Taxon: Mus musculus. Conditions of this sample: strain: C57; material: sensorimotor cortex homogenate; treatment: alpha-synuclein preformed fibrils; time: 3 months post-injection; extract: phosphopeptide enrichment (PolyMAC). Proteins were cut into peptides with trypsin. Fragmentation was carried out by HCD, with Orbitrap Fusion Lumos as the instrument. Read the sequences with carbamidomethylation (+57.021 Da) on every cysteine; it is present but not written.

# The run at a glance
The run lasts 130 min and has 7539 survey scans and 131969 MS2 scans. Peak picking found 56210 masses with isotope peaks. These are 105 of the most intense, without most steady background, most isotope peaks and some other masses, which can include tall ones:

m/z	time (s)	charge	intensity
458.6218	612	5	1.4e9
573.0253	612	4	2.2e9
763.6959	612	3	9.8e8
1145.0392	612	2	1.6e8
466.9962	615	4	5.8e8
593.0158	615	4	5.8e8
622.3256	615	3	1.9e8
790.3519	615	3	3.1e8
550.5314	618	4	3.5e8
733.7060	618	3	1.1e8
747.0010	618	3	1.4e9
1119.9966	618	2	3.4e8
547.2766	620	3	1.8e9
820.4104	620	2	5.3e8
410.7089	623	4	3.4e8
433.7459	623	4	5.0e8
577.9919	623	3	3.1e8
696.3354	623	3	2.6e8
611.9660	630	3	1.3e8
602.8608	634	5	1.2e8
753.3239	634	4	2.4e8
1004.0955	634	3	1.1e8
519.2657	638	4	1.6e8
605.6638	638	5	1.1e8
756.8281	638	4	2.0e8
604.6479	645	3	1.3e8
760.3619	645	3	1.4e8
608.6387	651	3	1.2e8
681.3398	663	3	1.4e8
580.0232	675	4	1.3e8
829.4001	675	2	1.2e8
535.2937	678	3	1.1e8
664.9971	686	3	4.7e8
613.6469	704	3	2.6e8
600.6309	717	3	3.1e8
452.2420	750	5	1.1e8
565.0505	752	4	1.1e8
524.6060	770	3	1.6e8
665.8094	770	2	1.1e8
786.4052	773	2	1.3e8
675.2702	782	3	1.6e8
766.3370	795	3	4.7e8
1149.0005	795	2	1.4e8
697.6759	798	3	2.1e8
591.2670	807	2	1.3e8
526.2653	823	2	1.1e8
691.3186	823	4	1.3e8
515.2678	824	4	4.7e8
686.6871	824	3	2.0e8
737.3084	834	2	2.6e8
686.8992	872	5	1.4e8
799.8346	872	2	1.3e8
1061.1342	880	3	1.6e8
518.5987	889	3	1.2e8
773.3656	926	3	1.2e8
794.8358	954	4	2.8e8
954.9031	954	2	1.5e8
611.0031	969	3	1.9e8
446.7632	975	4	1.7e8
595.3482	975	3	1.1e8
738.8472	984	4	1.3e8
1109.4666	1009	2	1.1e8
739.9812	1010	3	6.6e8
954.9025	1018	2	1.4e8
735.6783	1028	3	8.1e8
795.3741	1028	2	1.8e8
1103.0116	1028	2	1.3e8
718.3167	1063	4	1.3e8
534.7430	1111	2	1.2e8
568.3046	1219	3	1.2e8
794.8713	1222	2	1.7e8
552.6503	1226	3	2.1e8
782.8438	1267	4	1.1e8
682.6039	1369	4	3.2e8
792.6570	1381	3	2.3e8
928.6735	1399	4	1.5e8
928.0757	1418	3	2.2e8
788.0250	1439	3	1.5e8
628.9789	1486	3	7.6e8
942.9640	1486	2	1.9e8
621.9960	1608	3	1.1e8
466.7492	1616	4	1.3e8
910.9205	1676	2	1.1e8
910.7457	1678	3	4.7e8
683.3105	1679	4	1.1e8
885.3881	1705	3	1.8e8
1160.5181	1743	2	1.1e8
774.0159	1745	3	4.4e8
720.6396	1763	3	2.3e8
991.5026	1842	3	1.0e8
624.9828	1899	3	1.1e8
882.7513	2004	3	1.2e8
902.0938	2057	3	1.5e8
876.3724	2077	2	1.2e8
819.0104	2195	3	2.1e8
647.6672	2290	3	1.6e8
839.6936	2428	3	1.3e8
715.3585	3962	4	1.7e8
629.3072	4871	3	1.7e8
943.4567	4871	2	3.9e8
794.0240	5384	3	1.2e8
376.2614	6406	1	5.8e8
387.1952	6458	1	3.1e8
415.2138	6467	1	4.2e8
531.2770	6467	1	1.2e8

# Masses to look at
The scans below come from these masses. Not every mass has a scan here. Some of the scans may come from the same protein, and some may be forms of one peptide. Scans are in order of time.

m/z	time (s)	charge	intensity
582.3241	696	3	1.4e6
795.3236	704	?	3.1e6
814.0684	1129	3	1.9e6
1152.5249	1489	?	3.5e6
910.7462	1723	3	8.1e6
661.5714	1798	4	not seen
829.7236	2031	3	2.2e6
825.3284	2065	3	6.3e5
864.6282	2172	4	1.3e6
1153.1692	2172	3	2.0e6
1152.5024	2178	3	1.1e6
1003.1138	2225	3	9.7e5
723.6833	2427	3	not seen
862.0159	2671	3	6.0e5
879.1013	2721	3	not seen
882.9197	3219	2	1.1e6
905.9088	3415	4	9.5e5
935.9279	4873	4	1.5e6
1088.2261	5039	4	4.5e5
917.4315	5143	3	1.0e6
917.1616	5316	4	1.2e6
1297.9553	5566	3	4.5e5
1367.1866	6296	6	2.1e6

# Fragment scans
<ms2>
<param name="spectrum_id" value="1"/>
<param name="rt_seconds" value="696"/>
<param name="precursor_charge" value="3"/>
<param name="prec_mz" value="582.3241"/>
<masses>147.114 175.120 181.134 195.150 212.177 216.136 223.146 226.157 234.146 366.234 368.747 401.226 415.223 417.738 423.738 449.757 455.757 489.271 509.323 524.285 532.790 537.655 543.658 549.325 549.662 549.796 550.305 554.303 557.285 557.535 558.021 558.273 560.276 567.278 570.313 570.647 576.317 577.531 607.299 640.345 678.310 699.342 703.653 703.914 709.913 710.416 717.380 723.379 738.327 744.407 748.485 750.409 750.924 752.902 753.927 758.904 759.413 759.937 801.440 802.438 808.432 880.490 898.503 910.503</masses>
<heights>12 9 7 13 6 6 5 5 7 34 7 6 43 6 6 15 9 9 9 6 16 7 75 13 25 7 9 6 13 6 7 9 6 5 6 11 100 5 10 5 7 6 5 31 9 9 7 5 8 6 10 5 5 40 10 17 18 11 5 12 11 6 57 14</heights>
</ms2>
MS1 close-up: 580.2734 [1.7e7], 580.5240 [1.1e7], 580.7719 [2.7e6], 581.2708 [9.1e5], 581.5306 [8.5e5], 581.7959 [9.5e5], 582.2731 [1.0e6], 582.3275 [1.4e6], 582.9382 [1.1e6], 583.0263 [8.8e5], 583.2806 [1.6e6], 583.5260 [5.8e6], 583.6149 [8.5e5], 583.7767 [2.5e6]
Ranked matches: unidentified

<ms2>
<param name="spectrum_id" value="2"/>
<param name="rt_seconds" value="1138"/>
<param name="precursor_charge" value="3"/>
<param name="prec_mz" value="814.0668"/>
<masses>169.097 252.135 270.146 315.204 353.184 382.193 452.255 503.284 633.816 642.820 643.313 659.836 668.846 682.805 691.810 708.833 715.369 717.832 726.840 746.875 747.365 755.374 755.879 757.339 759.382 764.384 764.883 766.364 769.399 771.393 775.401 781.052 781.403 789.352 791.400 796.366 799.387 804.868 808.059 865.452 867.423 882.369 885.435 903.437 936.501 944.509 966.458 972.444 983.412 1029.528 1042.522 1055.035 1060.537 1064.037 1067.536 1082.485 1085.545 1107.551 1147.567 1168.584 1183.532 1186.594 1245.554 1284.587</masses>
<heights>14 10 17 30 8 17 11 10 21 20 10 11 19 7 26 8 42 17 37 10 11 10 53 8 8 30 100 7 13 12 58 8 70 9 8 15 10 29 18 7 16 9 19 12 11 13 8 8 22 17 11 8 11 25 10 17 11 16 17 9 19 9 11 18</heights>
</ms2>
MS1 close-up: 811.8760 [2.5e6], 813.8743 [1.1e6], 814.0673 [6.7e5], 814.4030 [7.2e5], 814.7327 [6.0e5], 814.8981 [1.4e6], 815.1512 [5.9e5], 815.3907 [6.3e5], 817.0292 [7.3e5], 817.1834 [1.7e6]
Ranked matches:
* KSS[Phospho]ADSTSARPSQIPTPVSTNTK - fair
* KS[Phospho]SADSTSARPSQIPTPVSTNTK - speculative
Localization is not certain.
Protein: Adenomatous polyposis coli protein (Apc, Q61315), if the peptide is right
Assigned peaks, taking the likeliest candidate: b13-H3PO4^2 (643.313); precursor-H3PO4^3 (781.403); precursor-H2O^3 (808.059); y18^2 (936.501); y9 (944.509); y20^2 (1029.528); y21-H3PO4^2 (1064.037); y22-H3PO4^2 (1107.551)

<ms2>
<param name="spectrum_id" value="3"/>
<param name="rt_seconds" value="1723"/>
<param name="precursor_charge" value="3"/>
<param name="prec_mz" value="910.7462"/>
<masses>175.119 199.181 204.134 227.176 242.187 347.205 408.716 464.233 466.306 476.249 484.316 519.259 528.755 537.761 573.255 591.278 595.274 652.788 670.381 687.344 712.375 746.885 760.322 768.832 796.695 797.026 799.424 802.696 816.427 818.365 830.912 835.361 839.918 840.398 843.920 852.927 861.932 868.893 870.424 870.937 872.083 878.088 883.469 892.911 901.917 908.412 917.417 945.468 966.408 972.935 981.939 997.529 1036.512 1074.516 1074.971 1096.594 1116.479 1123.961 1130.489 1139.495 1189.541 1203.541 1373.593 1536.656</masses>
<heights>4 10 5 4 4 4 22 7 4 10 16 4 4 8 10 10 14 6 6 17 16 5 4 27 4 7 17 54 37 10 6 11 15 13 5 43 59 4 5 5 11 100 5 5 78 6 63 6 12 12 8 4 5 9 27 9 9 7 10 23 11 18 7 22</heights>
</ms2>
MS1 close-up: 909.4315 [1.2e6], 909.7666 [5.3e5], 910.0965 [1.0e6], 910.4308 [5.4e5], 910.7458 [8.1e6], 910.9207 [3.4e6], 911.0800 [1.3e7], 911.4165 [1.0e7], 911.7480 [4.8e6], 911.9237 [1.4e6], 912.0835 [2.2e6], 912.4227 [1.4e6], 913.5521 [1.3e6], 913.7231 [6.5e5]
Ranked matches:
* LLKEGEEPTVYS[Phospho]DDEEPKDETAR - firm
Protein: Membrane-associated progesterone receptor component 1 (Pgrmc1, O55022)
Assigned peaks: y1 (175.119); a2 (199.181); b2 (227.176); LK internal (242.187); y3 (347.205); y7^2 (408.716); y8-H2O^2 (464.233); b4-H2O (466.306); y4 (476.249); b4 (484.316); y9-H2O^2 (528.755); y9^2 (537.761); y5 (591.278); y10^2 (595.274); y11^2 (652.788); b6 (670.381); y13-H3PO4^2 (768.832); b7 (799.424); y7 (816.427); y14-H3PO4^2 (818.365); y21^3 (835.361); y15-H3PO4^2 (868.893); precursor-H3PO4^3 (878.088); y16-H3PO4^2 (917.417); y8 (945.468); y16^2 (966.408); y17-H3PO4^2 (981.939); b9 (997.529); y9 (1074.516); y19-H3PO4^2 (1074.971); b10 (1096.594); y19^2 (1123.961); y20-H3PO4^2 (1139.495); y10 (1189.541); y21-H3PO4^2 (1203.541); y12-H3PO4 (1373.593); y13-H3PO4 (1536.656)

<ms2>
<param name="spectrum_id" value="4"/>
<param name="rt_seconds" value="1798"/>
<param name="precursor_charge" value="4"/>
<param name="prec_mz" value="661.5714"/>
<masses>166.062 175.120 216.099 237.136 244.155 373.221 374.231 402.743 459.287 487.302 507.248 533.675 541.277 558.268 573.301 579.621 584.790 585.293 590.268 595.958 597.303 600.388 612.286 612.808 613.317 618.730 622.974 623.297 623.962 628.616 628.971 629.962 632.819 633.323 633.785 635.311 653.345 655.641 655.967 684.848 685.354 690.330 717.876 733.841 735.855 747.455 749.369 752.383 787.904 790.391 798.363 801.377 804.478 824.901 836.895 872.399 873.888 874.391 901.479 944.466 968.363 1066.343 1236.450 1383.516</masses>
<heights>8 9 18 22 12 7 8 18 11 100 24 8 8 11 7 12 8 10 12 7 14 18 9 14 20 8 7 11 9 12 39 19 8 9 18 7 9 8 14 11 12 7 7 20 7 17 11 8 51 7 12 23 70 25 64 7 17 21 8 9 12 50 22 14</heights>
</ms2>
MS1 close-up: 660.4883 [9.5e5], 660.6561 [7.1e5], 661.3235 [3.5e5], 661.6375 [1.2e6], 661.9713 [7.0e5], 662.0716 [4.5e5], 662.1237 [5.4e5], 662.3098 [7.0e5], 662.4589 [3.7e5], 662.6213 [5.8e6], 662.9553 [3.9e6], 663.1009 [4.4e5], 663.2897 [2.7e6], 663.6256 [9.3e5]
Ranked matches:
* RKLEESASFESLSPSSRPDS[Phospho]PTR - tentative
* RKLEESASFESLSPS[Phospho]SRPDSPTR - speculative
* RKLEESASFESLSPSS[Phospho]RPDSPTR - speculative
Localization is not certain.
Protein: Adenomatous polyposis coli protein (Apc, Q61315)
Assigned peaks, taking the likeliest candidate: y1 (175.120); y3 (373.221); y10-H3PO4^2 (541.277); y11-H3PO4^2 (584.790); y11-H3PO4^2 13C (585.293); y10^2 (590.268); b11^2 (632.819); b11^2 13C (633.323); y11^2 (633.785); y13-H3PO4^2 (684.848); y13-H3PO4^2 13C (685.354); y12^2 (690.330); y13^2 (733.841); y14-H3PO4^2 (749.369); y14^2 (798.363); b15^2 (824.901); b8 (901.479)

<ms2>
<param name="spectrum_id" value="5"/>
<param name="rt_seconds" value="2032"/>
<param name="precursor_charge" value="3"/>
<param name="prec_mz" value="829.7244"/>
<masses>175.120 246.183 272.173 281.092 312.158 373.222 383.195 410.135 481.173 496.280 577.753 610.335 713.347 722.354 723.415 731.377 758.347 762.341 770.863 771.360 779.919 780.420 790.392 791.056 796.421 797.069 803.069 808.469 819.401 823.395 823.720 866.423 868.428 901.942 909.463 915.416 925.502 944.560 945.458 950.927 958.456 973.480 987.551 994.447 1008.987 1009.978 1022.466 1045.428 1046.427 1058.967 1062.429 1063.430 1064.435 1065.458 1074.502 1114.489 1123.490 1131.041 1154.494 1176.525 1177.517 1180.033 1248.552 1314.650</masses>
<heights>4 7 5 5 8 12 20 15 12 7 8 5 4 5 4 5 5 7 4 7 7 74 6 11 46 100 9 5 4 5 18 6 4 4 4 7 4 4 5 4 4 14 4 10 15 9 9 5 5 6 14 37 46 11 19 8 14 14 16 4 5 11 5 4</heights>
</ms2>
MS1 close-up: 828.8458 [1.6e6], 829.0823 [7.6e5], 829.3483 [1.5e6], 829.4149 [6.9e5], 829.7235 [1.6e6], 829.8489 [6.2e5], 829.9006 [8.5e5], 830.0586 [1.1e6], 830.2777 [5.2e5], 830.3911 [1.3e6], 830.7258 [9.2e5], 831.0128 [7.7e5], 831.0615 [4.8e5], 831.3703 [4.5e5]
Ranked matches:
* KLEESASFESLSPSSRPDS[Phospho]PTR - fair
* KLEESASFESLS[Phospho]PSSRPDSPTR - speculative
* KLEESASFESLSPSS[Phospho]RPDSPTR - speculative
* KLEESASFESLSPS[Phospho]SRPDSPTR - speculative
Localization is not certain.
Protein: Adenomatous polyposis coli protein (Apc, Q61315)
Assigned peaks, taking the likeliest candidate: y1 (175.120); y3 (373.222); precursor-H3PO4^3 (797.069); precursor-H2O^3 (823.720); y16-H3PO4^2 (866.423); b16^2 (868.428); y17-H3PO4^2 (901.942); y16^2 (915.416); y18-H3PO4^2 (945.458); y17^2 (950.927); y18^2 (994.447); b19-H3PO4^2 (1008.987); y19-H3PO4^2 (1009.978); y19^2 (1058.967); y20-H3PO4^2 (1074.502); y20-H2O^2 (1114.489); y20^2 (1123.490); y21-H3PO4^2 (1131.041); y21^2 (1180.033); y11-H2O (1248.552)

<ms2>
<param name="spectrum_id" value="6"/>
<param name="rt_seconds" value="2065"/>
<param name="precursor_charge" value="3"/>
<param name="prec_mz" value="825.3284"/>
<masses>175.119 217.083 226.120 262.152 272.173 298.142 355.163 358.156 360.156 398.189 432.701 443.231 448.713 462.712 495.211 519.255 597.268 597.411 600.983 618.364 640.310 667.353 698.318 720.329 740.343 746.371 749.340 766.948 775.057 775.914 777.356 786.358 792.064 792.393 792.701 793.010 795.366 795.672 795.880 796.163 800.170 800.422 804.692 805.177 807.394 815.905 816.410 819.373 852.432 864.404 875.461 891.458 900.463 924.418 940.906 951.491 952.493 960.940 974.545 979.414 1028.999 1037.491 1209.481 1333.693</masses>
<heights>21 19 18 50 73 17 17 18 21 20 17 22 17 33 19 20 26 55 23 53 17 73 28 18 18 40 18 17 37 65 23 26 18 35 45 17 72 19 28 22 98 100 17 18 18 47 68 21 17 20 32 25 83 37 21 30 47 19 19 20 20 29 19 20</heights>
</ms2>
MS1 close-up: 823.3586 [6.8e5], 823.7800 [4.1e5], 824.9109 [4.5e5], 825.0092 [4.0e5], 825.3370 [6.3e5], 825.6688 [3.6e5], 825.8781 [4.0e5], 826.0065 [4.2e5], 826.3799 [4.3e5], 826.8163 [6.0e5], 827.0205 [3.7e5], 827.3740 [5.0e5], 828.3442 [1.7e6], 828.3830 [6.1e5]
Ranked matches:
* GYHHPQGFLEDDDS[Phospho]PTGYDSR with an M+1 precursor - firm
Protein: Voltage-dependent L-type calcium channel subunit alpha-1D (Cacna1d, Q99246)
Assigned peaks: y1 (175.119); y2 (262.152); b3 (358.156); y3-NH3 (360.156); y7^2 (398.189); y8-H3PO4^2 (432.701); b8^2 (462.712); b4 (495.211); b9^2 (519.255); y5 (597.268); y6 (698.318); b6 (720.329); b7 (777.356); y7 (795.366); y8-H3PO4 (864.404); b8 (924.418); y17-H3PO4^2 (940.906); y9-H3PO4 (979.414); b9 (1037.491); y11-H3PO4 (1209.481)

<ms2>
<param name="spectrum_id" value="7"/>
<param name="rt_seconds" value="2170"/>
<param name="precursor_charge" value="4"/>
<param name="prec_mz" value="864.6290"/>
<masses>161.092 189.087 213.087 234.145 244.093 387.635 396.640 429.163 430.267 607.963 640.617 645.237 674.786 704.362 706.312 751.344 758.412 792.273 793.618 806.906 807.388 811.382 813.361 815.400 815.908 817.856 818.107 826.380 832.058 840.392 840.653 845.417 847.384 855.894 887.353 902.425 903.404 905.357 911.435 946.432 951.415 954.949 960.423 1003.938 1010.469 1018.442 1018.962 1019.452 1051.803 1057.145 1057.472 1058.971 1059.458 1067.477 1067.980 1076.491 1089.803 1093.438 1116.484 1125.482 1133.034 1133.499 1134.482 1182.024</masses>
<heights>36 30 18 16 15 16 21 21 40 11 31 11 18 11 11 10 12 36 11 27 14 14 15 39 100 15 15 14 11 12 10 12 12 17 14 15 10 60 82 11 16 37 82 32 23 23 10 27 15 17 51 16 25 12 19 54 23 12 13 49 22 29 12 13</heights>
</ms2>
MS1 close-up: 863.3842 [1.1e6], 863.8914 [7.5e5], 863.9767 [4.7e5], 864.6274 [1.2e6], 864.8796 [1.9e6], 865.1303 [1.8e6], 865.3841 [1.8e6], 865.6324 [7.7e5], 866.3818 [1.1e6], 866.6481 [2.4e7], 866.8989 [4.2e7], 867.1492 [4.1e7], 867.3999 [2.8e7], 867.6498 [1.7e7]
Ranked matches:
* TSPDTDSEM[Oxidation]LIDQSPSDDKGHTEENLS[Phospho]PVSK - fair
* TSPDTDSEM[Oxidation]LIDQSPSDDKGHT[Phospho]EENLSPVSK - speculative
Localization is not certain.
Protein: Soluble lamin-associated protein of 75 kDa (Fam169a, Q5XG69)
Assigned peaks, taking the likeliest candidate: a2 (161.092); b2 (189.087); PD internal (213.087); y2 (234.145); DQ internal (244.093); PDTD internal (429.163); y4 (430.267); y17^3 (640.617); PDTDSE internal (645.237); y13-H3PO4^2 (704.362); y17-H3PO4^2 (911.435); y17-H2O^2 (951.415); y18-H3PO4^2 (954.949); y17^2 (960.423); y18^2 (1003.938); y19-H2O^2 (1058.971); y20-H3PO4^2 (1076.491); y29^3 (1089.803); b10 (1093.438); y20-H2O^2 (1116.484); y20^2 (1125.482); y21-H3PO4^2 (1133.034); y21^2 (1182.024)

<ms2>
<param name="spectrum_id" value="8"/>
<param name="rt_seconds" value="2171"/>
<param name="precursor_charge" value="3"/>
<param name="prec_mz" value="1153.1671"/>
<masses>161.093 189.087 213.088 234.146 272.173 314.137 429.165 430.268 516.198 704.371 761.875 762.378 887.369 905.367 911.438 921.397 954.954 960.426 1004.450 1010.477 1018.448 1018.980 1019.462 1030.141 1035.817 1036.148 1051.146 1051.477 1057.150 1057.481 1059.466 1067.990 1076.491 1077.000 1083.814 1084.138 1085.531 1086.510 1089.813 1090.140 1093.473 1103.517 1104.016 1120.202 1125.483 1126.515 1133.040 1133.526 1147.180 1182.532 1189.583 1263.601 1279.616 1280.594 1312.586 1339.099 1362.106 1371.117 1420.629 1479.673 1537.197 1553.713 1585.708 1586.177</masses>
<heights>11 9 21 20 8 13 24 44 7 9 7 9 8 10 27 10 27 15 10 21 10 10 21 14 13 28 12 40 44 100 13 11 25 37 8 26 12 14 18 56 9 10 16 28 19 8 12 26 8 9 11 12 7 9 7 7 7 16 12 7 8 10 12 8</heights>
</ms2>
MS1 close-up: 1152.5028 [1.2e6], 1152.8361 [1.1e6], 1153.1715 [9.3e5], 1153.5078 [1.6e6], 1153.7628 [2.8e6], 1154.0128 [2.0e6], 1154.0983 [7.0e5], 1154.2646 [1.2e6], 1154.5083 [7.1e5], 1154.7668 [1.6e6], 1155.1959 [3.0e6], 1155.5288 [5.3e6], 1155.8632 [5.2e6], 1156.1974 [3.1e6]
Ranked matches:
* TSPDTDSEM[Oxidation]LIDQSPSDDKGHTEENLS[Phospho]PVSK with an M+2 precursor - fair
* TSPDTDSEM[Oxidation]LIDQ[Deamidated]SPSDDKGHTEENLS[Phospho]PVSK with an M+1 precursor - speculative
* TSPDTDSEM[Oxidation]LIDQSPSDDKGHT[Phospho]EENLSPVSK with an M+2 precursor - speculative
Protein: Soluble lamin-associated protein of 75 kDa (Fam169a, Q5XG69)
Assigned peaks, taking the likeliest candidate: a2 (161.093); b2 (189.087); y2 (234.146); PDT internal (314.137); PDTD internal (429.165); y4 (430.268); PDTDS internal (516.198); y13-H3PO4^2 (704.371); y14-H3PO4^2 (761.875); y14-H3PO4^2 13C (762.378); y17-H3PO4^2 (911.438); y18-H3PO4^2 (954.954); y17^2 (960.426); y19-H3PO4^2 (1018.980); y19-NH3^2 (1059.466); y20-H3PO4^2 (1076.491); y20-H3PO4^2 13C (1077.000); y20^2 (1125.483); y21-H3PO4^2 (1133.040); y22-H3PO4^2 (1189.583)

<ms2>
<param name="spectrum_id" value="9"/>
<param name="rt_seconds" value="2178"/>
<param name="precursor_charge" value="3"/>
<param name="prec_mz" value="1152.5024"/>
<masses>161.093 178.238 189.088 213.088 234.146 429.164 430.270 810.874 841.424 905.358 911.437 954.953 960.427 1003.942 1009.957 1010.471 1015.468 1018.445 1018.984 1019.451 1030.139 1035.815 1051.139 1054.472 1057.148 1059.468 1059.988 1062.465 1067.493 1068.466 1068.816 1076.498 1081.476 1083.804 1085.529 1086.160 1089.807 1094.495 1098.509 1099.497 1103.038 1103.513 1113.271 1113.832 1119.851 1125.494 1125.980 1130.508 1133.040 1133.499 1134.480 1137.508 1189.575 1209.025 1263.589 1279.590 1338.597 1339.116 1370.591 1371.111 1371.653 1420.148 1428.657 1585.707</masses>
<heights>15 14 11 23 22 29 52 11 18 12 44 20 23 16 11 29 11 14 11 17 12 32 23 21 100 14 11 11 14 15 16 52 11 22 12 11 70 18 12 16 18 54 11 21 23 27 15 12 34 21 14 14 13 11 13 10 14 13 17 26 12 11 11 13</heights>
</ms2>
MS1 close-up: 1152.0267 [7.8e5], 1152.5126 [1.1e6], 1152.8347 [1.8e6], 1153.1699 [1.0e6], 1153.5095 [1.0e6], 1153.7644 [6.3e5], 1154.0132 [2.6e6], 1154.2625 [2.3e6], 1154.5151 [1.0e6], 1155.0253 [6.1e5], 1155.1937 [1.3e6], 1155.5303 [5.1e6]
Ranked matches:
* TSPDTDSEM[Oxidation]LIDQSPSDDKGHTEENLS[Phospho]PVSK - good
* TSPDTDSEM[Oxidation]LIDQSPSDDKGHT[Phospho]EENLSPVSK - speculative
Localization is not certain.
Protein: Soluble lamin-associated protein of 75 kDa (Fam169a, Q5XG69)
Assigned peaks, taking the likeliest candidate: a2 (161.093); b2 (189.088); y2 (234.146); PDTD internal (429.164); y4 (430.270); y14^2 (810.874); y17-H3PO4^2 (911.437); y18-H3PO4^2 (954.953); y17^2 (960.427); y18^2 (1003.942); y19-H3PO4^2 (1018.984); y19-NH3^2 (1059.468); b20^2 (1068.466); y20-H3PO4^2 (1076.498); y10-H3PO4 (1085.529); y29^3 (1089.807); precursor-H3PO4^3 (1119.851); y20^2 (1125.494); y21-H3PO4^2 (1133.040); y22-H3PO4^2 (1189.575); y25-H3PO4^2 (1371.111); y25^2 (1420.148); y26-H3PO4^2 (1428.657); y28^2 (1585.707)

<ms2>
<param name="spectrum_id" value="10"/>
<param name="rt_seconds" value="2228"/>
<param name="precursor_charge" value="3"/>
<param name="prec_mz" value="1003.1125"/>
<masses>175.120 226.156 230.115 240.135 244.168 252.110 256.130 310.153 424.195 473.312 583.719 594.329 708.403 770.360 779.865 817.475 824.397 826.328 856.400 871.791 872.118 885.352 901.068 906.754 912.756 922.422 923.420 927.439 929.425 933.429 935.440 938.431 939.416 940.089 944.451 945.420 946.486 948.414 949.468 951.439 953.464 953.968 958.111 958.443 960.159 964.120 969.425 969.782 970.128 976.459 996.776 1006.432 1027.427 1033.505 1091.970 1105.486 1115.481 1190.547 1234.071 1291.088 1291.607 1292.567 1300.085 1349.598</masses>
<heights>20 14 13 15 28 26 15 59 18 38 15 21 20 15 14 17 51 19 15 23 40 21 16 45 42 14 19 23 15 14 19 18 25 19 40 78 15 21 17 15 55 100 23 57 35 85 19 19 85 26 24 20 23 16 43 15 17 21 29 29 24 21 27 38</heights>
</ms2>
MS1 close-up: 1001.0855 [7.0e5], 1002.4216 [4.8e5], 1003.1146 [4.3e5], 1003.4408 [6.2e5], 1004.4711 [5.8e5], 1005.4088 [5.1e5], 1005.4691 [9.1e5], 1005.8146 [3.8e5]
Ranked matches:
* TAHNSEADLEESFNEHELEPSS[Phospho]PKTK with an M+1 precursor - fair
* TAHNSEADLEESFNEHELEPS[Phospho]SPKTK with an M+1 precursor - speculative
Localization is not certain.
Protein: PHD finger protein 6 (Phf6, Q9D4J7), if the peptide is right
Assigned peaks, taking the likeliest candidate: b3 (310.153); b4 (424.195); y4 (473.312); y7 (824.397); b8 (826.328); y8-H2O (935.440); b9 (939.416); y24^3 (945.420); precursor-H3PO4^3 (970.128); precursor-H2O^3 (996.776); b18^2 (1027.427); b19^2 (1091.970); y23-H3PO4^2 (1300.085)

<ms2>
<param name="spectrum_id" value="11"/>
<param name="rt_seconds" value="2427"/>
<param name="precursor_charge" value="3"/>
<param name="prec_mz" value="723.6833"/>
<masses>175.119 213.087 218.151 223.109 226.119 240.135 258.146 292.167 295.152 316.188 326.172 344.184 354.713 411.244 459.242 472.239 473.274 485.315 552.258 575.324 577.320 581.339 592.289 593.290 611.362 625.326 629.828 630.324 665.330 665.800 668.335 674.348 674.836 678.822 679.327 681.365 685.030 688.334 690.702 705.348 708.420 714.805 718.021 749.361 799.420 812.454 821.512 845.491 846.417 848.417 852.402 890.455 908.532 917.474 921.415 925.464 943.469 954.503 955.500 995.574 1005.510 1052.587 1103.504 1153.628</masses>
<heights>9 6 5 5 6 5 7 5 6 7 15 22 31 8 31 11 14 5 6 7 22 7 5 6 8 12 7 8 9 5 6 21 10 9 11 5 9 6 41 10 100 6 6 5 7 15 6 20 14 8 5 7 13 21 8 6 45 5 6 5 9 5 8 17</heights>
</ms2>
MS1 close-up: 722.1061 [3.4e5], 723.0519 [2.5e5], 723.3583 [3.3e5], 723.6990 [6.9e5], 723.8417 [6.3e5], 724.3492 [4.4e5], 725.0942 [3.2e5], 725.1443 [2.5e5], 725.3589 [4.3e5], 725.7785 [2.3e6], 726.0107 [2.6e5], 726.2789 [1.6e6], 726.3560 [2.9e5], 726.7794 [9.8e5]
Ranked matches:
* YKDANIM[Oxidation]S[Phospho]PGSSLPSLHVR with an M+1 precursor - firm
Protein: Adenomatous polyposis coli protein (Apc, Q61315)
Assigned peaks: y1 (175.119); b2 (292.167); y6^2 (354.713); y3 (411.244); y11^2 (575.324); y5 (611.362); b6-NH3 (688.334); b6 (705.348); y6 (708.420); y7 (821.512); b7 (852.402); y8 (908.532); b8-H3PO4 (921.415); y9 (995.574); y10 (1052.587)

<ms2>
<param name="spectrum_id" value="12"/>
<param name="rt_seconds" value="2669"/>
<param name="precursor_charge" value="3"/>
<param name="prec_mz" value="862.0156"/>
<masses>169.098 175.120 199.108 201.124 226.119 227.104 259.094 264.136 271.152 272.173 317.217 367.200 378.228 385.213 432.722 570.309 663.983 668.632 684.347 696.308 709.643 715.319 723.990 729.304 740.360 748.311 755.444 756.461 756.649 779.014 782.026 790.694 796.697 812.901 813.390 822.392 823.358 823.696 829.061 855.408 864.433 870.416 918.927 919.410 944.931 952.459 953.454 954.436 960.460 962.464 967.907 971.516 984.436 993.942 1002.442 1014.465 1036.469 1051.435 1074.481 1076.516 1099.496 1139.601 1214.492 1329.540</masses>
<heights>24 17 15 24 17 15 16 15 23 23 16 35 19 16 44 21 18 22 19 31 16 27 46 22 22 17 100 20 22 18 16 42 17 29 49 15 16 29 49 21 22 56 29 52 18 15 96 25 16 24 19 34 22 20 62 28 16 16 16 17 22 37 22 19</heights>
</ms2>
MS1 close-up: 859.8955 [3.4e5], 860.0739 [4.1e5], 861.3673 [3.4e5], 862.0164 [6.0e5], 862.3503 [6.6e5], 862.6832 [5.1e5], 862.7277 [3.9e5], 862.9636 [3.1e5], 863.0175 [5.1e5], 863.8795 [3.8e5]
Ranked matches:
* NRPGYVS[Phospho]EEEEDDEDYEMAVK - fair
* NRPGY[Phospho]VSEEEEDDEDYEMAVK - speculative
Localization is not certain.
Protein: E3 SUMO-protein ligase RanBP2 (Ranbp2, Q9ERU9)
Assigned peaks, taking the likeliest candidate: b2 (271.152); y3 (317.217); y6 (740.360); y7 (855.408); y8 (984.436); b9-H3PO4 (1014.465); y10 (1214.492)

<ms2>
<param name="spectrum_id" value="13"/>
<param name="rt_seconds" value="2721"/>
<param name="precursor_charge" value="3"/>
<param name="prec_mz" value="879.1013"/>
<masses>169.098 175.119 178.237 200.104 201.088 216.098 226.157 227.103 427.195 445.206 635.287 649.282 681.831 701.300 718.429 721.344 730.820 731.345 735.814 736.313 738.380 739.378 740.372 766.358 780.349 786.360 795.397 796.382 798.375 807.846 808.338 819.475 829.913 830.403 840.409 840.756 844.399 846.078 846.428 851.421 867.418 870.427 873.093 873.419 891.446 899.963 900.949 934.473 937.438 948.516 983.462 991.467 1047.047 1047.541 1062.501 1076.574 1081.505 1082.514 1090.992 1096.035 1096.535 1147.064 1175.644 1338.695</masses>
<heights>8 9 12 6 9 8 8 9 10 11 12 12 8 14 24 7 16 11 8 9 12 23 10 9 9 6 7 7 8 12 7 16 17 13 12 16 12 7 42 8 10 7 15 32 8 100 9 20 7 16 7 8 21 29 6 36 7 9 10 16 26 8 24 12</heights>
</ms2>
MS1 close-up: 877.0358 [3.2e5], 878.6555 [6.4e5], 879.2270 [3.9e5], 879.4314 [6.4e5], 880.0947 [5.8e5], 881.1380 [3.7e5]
Ranked matches:
* SGAQTPKS[Phospho]PPEHYVQETPLVFSR - good
Protein: Adenomatous polyposis coli protein (Apc, Q61315)
Assigned peaks: y1 (175.119); AQ internal (200.104); b3 (216.098); PK internal (226.157); PE internal (227.103); b5-H2O (427.195); b5 (445.206); b12^2 (649.282); b13-H3PO4^2 (681.831); y6 (718.429); b13^2 (730.820); y12^2 (738.380); b8-H3PO4 (739.378); b14^2 (780.349); b15-H3PO4^2 (795.397); y7 (819.475); precursor-H3PO4^3 (846.428); precursor-H2O^3 (873.093); precursor-NH3^3 (873.419); y15-NH3^2 (891.446); y15^2 (899.963); y16-H3PO4^2 (934.473); y8 (948.516); y16^2 (983.462); y18-H3PO4^2 (1047.047); y18-H3PO4^2 13C (1047.541); y9 (1076.574); y18^2 (1096.035); y18^2 13C (1096.535); y10 (1175.644); y11 (1338.695)

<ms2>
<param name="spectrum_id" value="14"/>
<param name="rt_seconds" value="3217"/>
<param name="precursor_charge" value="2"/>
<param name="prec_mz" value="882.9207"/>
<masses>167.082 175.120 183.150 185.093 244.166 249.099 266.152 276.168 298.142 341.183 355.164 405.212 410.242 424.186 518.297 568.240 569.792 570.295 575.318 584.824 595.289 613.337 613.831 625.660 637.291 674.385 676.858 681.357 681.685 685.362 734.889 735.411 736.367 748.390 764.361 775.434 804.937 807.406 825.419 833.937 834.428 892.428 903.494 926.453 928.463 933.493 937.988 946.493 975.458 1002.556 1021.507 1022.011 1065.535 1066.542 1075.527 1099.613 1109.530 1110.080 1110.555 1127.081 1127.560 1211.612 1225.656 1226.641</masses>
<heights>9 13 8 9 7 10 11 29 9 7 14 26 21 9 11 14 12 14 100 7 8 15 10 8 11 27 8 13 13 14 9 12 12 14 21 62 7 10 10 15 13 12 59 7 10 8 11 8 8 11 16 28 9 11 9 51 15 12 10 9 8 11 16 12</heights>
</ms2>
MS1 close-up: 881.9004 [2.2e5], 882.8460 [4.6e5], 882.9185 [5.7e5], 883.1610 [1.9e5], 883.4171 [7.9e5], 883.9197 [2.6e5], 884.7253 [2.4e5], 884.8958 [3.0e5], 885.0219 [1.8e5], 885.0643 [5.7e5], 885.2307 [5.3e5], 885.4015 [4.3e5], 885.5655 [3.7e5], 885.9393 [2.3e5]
Ranked matches:
* [Gln->pyro-Glu]-QSVGSGS[Phospho]PVQTVGLETR - firm
Protein: Adenomatous polyposis coli protein (Apc, Q61315)
Assigned peaks: y1 (175.120); y2 (276.168); b3 (298.142); b4 (355.164); y3 (405.212); b5-H2O (424.186); y4 (518.297); b7-H3PO4 (568.240); y5 (575.318); y11-H3PO4^2 (584.824); y12-H3PO4^2 (613.337); y6 (674.385); y14-H3PO4^2 (685.362); y15-H3PO4^2 (734.889); b9-H3PO4 (764.361); y7 (775.434); b10-H3PO4 (892.428); y8 (903.494); y9 (1002.556); y10 (1099.613); y12-H3PO4 (1225.656)

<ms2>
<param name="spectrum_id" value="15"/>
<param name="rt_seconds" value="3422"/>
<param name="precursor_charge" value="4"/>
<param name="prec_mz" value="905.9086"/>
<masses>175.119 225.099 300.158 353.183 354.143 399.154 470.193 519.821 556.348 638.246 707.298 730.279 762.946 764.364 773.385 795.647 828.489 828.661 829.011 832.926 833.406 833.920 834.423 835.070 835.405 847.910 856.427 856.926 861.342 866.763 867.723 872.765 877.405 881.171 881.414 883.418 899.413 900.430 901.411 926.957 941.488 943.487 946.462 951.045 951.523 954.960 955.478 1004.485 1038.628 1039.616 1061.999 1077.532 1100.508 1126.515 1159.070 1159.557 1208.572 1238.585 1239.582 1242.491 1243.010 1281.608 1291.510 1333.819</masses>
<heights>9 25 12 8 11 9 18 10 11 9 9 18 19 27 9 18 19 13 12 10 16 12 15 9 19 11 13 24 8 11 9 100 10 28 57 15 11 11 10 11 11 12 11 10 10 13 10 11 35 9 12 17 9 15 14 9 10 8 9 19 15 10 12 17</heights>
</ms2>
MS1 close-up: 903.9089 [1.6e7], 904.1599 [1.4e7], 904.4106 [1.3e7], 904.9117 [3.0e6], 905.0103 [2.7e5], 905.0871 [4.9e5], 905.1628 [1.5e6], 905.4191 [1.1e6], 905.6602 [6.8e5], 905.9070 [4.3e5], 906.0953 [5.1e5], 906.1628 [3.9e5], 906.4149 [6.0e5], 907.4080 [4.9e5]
Ranked matches:
* SHETDGGS[Phospho]AHGDEEDDGPHFEPVVPLPDKIEVK with an M+1 precursor - speculative
* SHET[Phospho]DGGSAHGDEEDDGPHFEPVVPLPDKIEVK with an M+1 precursor - speculative
Localization is not certain.
Protein: E3 SUMO-protein ligase RanBP2 (Ranbp2, Q9ERU9), if the peptide is right
Assigned peaks, taking the likeliest candidate: b2 (225.099); b3 (354.143); y9^2 (519.821); b21^3 (762.946); y7 (828.489); y22^3 (835.405); b24^3 (861.342); precursor-H3PO4^4 (881.171); precursor-H3PO4^4 13C (881.414); precursor-NH3^4 (901.411); y17^2 (951.045); y9 (1038.628); b24-H3PO4^2 (1242.491); b24^2 (1291.510); y12 (1333.819)

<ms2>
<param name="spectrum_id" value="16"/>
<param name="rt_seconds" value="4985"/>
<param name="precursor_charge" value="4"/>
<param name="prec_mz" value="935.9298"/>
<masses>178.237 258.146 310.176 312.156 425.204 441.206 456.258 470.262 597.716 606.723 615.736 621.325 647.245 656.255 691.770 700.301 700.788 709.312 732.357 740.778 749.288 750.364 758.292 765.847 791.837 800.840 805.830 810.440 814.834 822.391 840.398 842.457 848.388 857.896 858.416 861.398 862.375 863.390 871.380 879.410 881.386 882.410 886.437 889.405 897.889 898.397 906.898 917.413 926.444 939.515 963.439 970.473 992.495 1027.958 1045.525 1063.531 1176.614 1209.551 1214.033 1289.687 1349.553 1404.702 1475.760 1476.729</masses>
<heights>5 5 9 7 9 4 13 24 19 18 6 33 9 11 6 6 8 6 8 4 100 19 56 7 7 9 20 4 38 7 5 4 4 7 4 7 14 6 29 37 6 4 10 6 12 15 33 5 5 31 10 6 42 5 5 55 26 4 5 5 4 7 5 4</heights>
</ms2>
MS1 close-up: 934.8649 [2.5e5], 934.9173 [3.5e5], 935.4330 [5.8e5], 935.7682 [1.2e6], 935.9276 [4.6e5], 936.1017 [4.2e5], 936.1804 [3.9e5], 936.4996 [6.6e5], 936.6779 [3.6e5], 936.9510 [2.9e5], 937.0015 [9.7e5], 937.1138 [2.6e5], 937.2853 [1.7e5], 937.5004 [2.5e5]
Ranked matches: no reliable match

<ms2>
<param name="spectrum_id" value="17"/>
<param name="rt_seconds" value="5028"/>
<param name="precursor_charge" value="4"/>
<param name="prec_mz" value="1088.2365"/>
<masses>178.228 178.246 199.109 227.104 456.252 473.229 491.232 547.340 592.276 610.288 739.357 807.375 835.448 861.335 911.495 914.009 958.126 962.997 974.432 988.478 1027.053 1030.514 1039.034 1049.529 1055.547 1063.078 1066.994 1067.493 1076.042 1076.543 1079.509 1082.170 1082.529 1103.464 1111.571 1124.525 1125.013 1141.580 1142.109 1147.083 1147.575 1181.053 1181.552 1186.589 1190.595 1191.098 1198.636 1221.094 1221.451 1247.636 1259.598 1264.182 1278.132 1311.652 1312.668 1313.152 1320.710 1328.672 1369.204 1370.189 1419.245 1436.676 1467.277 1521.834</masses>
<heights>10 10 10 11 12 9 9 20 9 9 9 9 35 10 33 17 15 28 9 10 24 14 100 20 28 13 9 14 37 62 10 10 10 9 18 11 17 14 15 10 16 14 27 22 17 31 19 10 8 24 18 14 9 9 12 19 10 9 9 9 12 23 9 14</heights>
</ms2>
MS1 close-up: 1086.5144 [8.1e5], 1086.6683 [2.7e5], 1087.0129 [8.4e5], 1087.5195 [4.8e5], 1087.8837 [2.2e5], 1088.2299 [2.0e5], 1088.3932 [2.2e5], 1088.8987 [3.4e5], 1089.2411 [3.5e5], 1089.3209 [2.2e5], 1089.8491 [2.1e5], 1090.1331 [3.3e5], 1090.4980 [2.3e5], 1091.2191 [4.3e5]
Ranked matches:
* TSES[Phospho]SEEFLEEEPEQGVIDFEDESGDKDAQPALETQPR with an M+2 precursor - speculative
* TSESS[Phospho]EEFLEEEPEQGVIDFEDESGDKDAQPALETQPR with an M+2 precursor - speculative
* TS[Phospho]ESSEEFLEEEPEQGVIDFEDESGDKDAQPALETQPR with an M+2 precursor - speculative
* T[Phospho]SESSEEFLEEEPEQGVIDFEDESGDKDAQ[Deamidated]PALETQPR with an M+1 precursor - speculative
Protein: Soluble lamin-associated protein of 75 kDa (Fam169a, Q5XG69), if the peptide is right
Assigned peaks, taking the likeliest candidate: y8^2 (456.252); y8 (911.495); y19^2 (1066.994); y19^2 13C (1067.493); y20^2 (1124.525); y21^2 (1181.053); y21^2 13C (1181.552)

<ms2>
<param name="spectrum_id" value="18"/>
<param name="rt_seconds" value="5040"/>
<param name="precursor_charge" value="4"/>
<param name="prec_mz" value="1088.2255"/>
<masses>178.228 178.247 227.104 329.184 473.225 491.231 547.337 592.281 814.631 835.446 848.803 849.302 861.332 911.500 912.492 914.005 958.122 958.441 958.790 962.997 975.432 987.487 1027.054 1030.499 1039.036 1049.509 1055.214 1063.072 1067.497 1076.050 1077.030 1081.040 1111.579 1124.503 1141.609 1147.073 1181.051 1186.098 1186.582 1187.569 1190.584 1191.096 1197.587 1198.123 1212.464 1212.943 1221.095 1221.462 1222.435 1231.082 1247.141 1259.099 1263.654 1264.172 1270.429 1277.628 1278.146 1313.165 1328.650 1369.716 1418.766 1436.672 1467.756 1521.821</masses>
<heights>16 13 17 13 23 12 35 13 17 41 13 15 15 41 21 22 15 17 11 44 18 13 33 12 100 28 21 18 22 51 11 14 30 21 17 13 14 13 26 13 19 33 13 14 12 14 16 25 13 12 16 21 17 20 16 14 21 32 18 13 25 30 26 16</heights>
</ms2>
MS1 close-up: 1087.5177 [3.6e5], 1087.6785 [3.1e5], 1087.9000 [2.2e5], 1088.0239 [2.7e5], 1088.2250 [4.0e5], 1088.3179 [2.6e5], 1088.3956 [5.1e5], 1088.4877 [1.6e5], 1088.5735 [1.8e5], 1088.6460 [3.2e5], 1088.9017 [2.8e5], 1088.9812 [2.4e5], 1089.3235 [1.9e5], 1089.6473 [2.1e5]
Ranked matches:
* TSES[Phospho]SEEFLEEEPEQGVIDFEDESGDKDAQPALETQPR with an M+2 precursor - speculative
* TSESS[Phospho]EEFLEEEPEQGVIDFEDESGDKDAQPALETQPR with an M+2 precursor - speculative
* TS[Phospho]ESSEEFLEEEPEQGVIDFEDESGDKDAQPALETQPR with an M+2 precursor - speculative
* T[Phospho]SESSEEFLEEEPEQGVIDFEDESGDKDAQPALETQPR with an M+2 precursor - speculative
Localization is not certain.
Protein: Soluble lamin-associated protein of 75 kDa (Fam169a, Q5XG69), if the peptide is right
Assigned peaks, taking the likeliest candidate: y8 (911.500); y20^2 (1124.503); y21^2 (1181.051); y23^2 (1259.099)

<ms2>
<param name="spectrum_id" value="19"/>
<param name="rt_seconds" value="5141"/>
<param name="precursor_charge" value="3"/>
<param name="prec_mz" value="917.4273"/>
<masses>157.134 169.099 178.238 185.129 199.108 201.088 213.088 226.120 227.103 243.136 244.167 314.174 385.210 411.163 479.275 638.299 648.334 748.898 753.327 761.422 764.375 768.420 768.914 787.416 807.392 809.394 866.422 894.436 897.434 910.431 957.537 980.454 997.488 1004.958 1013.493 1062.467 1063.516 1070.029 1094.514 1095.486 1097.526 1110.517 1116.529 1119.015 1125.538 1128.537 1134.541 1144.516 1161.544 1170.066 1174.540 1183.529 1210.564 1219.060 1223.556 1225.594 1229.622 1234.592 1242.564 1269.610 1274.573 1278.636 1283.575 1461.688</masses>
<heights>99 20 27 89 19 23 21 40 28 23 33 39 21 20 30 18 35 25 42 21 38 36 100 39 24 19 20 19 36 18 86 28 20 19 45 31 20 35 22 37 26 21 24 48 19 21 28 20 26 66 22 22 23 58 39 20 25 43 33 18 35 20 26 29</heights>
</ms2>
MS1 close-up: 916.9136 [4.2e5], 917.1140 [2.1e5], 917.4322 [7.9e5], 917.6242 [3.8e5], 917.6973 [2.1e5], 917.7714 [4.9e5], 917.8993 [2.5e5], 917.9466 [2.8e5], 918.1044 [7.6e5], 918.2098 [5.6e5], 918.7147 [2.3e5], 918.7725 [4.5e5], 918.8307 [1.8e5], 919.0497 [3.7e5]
Ranked matches:
* ALEAELDAQHLSETFDNIDNLS[Phospho]PK - firm
Protein: Adenomatous polyposis coli protein (Apc, Q61315)
Assigned peaks: a2 (157.134); b2 (185.129); EA internal (201.088); LE internal (243.136); y2 (244.167); b3 (314.174); b4 (385.210); y3 (411.163); y5 (638.299); y6 (753.327); y7-H3PO4 (768.420); y8 (980.454); y9-H3PO4 (997.488); y17^2 (1004.958); y18-H3PO4^2 (1013.493); y18^2 (1062.467); y19-H3PO4^2 (1070.029); y9 (1095.486); y19-NH3^2 (1110.517); y19^2 (1119.015); y20-H3PO4^2 (1134.541); b21-H2O^2 (1161.544); y21-H3PO4^2 (1170.066); y20-H2O^2 (1174.540); y20^2 (1183.529); y21^2 (1219.060); y22-H3PO4^2 (1234.592); y10 (1242.564); y22-H2O^2 (1274.573); b12 (1278.636); y22^2 (1283.575); y13-H3PO4 (1461.688)

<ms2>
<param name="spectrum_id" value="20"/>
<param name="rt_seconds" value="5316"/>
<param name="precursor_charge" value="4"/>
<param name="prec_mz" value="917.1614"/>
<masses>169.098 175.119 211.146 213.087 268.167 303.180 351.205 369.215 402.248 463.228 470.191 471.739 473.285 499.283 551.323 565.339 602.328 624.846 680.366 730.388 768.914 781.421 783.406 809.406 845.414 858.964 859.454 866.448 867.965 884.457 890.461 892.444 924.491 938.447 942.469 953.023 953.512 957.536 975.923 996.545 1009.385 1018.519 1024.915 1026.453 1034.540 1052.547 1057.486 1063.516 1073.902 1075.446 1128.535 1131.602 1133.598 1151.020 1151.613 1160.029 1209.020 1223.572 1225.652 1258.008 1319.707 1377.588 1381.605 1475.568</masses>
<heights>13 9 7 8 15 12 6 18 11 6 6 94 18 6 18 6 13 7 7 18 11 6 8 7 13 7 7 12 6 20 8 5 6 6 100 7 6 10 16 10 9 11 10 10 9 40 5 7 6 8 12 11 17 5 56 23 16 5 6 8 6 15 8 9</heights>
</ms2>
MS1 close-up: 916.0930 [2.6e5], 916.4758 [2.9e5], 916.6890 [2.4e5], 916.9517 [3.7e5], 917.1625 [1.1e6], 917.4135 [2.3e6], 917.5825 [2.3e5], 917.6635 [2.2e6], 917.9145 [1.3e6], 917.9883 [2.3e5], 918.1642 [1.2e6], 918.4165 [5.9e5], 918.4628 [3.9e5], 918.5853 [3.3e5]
Ranked matches:
* GPSPLVTMTPAVPAVTPVDEES[Phospho]S[Phospho]DGEPDQEAVQR - fair
* GPSPLVTMTPAVPAVT[Phospho]PVDEES[Phospho]SDGEPDQEAVQR - speculative
* GPSPLVTMTPAVPAVT[Phospho]PVDEESS[Phospho]DGEPDQEAVQR - speculative
Localization is not certain.
Protein: Serine/threonine-protein kinase SIK3 (Sik3, Q6P4S6)
Assigned peaks, taking the likeliest candidate: PA internal (169.098); y1 (175.119); PL internal (211.146); PD internal (213.087); PAV internal (268.167); y2 (303.180); TPAV internal (369.215); y3 (402.248); y8-NH3^2 (463.228); EPDQ internal (470.191); y8^2 (471.739); y4 (473.285); b6 (551.323); PAVTPV internal (565.339); y5 (602.328); y6 (730.388); b8 (783.406); y7 (845.414); b9-H2O (866.448); b9 (884.457); y8 (942.469); y18-H3PO4^2 (1024.915); b11-H2O (1034.540); b11 (1052.547); y18^2 (1073.902); y19-H3PO4^2 (1075.446); y10 (1128.535); b12-H2O (1133.598); b12 (1151.613); y22-H3PO4^2 (1209.020); y22^2 (1258.008); b14 (1319.707)

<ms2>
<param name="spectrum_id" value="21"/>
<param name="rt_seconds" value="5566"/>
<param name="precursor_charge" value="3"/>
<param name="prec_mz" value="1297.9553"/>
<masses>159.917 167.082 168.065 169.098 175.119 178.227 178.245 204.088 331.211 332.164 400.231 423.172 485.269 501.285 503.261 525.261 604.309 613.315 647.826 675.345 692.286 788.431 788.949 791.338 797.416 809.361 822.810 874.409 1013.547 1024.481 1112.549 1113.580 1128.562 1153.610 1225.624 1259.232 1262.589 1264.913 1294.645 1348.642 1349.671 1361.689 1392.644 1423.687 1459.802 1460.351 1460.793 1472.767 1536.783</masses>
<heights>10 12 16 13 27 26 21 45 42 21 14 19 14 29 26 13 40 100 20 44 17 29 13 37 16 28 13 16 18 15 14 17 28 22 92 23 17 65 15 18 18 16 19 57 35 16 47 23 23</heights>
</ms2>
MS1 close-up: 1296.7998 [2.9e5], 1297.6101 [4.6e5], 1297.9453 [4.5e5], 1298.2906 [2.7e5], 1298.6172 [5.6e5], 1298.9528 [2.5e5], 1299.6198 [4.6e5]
Ranked matches:
* VYCVEGTPINFSTATSLSDLTIES[Phospho]PPNELATGDGVR with an M+1 precursor - good
Protein: Adenomatous polyposis coli protein (Apc, Q61315)
Assigned peaks: y1 (175.119); y3 (331.211); b3 (423.172); y5 (503.261); y6 (604.309); y12^2 (613.315); y13-H3PO4^2 (647.826); y7 (675.345); y8 (788.431); b7-H2O (791.338); b7 (809.361); y11 (1128.562); y12 (1225.624); y13-H3PO4 (1294.645); y14-H3PO4 (1423.687); y15-H3PO4 (1536.783)

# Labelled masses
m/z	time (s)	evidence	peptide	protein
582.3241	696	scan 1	unknown	-
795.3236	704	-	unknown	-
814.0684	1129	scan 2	KSS[Phospho]ADSTSARPSQIPTPVSTNTK (uncertain)	Apc, if the peptide is right
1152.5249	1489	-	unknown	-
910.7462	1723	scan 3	LLKEGEEPTVYS[Phospho]DDEEPKDETAR	Pgrmc1
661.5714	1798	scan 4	RKLEESASFESLSPSSRPDS[Phospho]PTR (site uncertain)	Apc
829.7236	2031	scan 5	KLEESASFESLSPSSRPDS[Phospho]PTR (site uncertain)	Apc
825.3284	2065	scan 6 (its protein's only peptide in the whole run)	GYHHPQGFLEDDDS[Phospho]PTGYDSR with an M+1 precursor	Cacna1d (rests on one peptide)
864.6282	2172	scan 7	TSPDTDSEM[Oxidation]LIDQSPSDDKGHTEENLS[Phospho]PVSK (site uncertain)	Fam169a
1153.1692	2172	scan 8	TSPDTDSEM[Oxidation]LIDQSPSDDKGHTEENLS[Phospho]PVSK with an M+2 precursor (modification uncertain)	Fam169a
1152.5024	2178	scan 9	TSPDTDSEM[Oxidation]LIDQSPSDDKGHTEENLS[Phospho]PVSK (site uncertain)	Fam169a
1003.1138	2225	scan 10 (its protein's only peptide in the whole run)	TAHNSEADLEESFNEHELEPSS[Phospho]PKTK with an M+1 precursor (uncertain)	Phf6, if the peptide is right (rests on one peptide)
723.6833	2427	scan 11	YKDANIM[Oxidation]S[Phospho]PGSSLPSLHVR with an M+1 precursor	Apc
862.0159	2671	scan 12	NRPGYVS[Phospho]EEEEDDEDYEMAVK (site uncertain)	Ranbp2
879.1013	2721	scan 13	SGAQTPKS[Phospho]PPEHYVQETPLVFSR	Apc
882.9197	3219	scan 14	[Gln->pyro-Glu]-QSVGSGS[Phospho]PVQTVGLETR	Apc
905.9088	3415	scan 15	SHETDGGS[Phospho]AHGDEEDDGPHFEPVVPLPDKIEVK with an M+1 precursor (only a guess)	Ranbp2, if the peptide is right
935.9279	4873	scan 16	unknown	-
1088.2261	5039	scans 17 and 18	TSES[Phospho]SEEFLEEEPEQGVIDFEDESGDKDAQPALETQPR with an M+2 precursor (only a guess)	Fam169a, if the peptide is right
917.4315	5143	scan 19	ALEAELDAQHLSETFDNIDNLS[Phospho]PK	Apc
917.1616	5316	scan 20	GPSPLVTMTPAVPAVTPVDEES[Phospho]S[Phospho]DGEPDQEAVQR (site uncertain)	Sik3
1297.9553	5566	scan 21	VYCVEGTPINFSTATSLSDLTIES[Phospho]PPNELATGDGVR with an M+1 precursor	Apc
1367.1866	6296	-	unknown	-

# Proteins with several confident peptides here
- Scans 4, 5, 11, 13, 14, 19 and 21: 7 peptides of Adenomatous polyposis coli protein (Apc, Q61315). These scans cover residues 735-753, 757-780, 1363-1385, 1639-1674, 2454-2476 and 2707-2723 of its 2845 residues. Scan 2 may belong here too.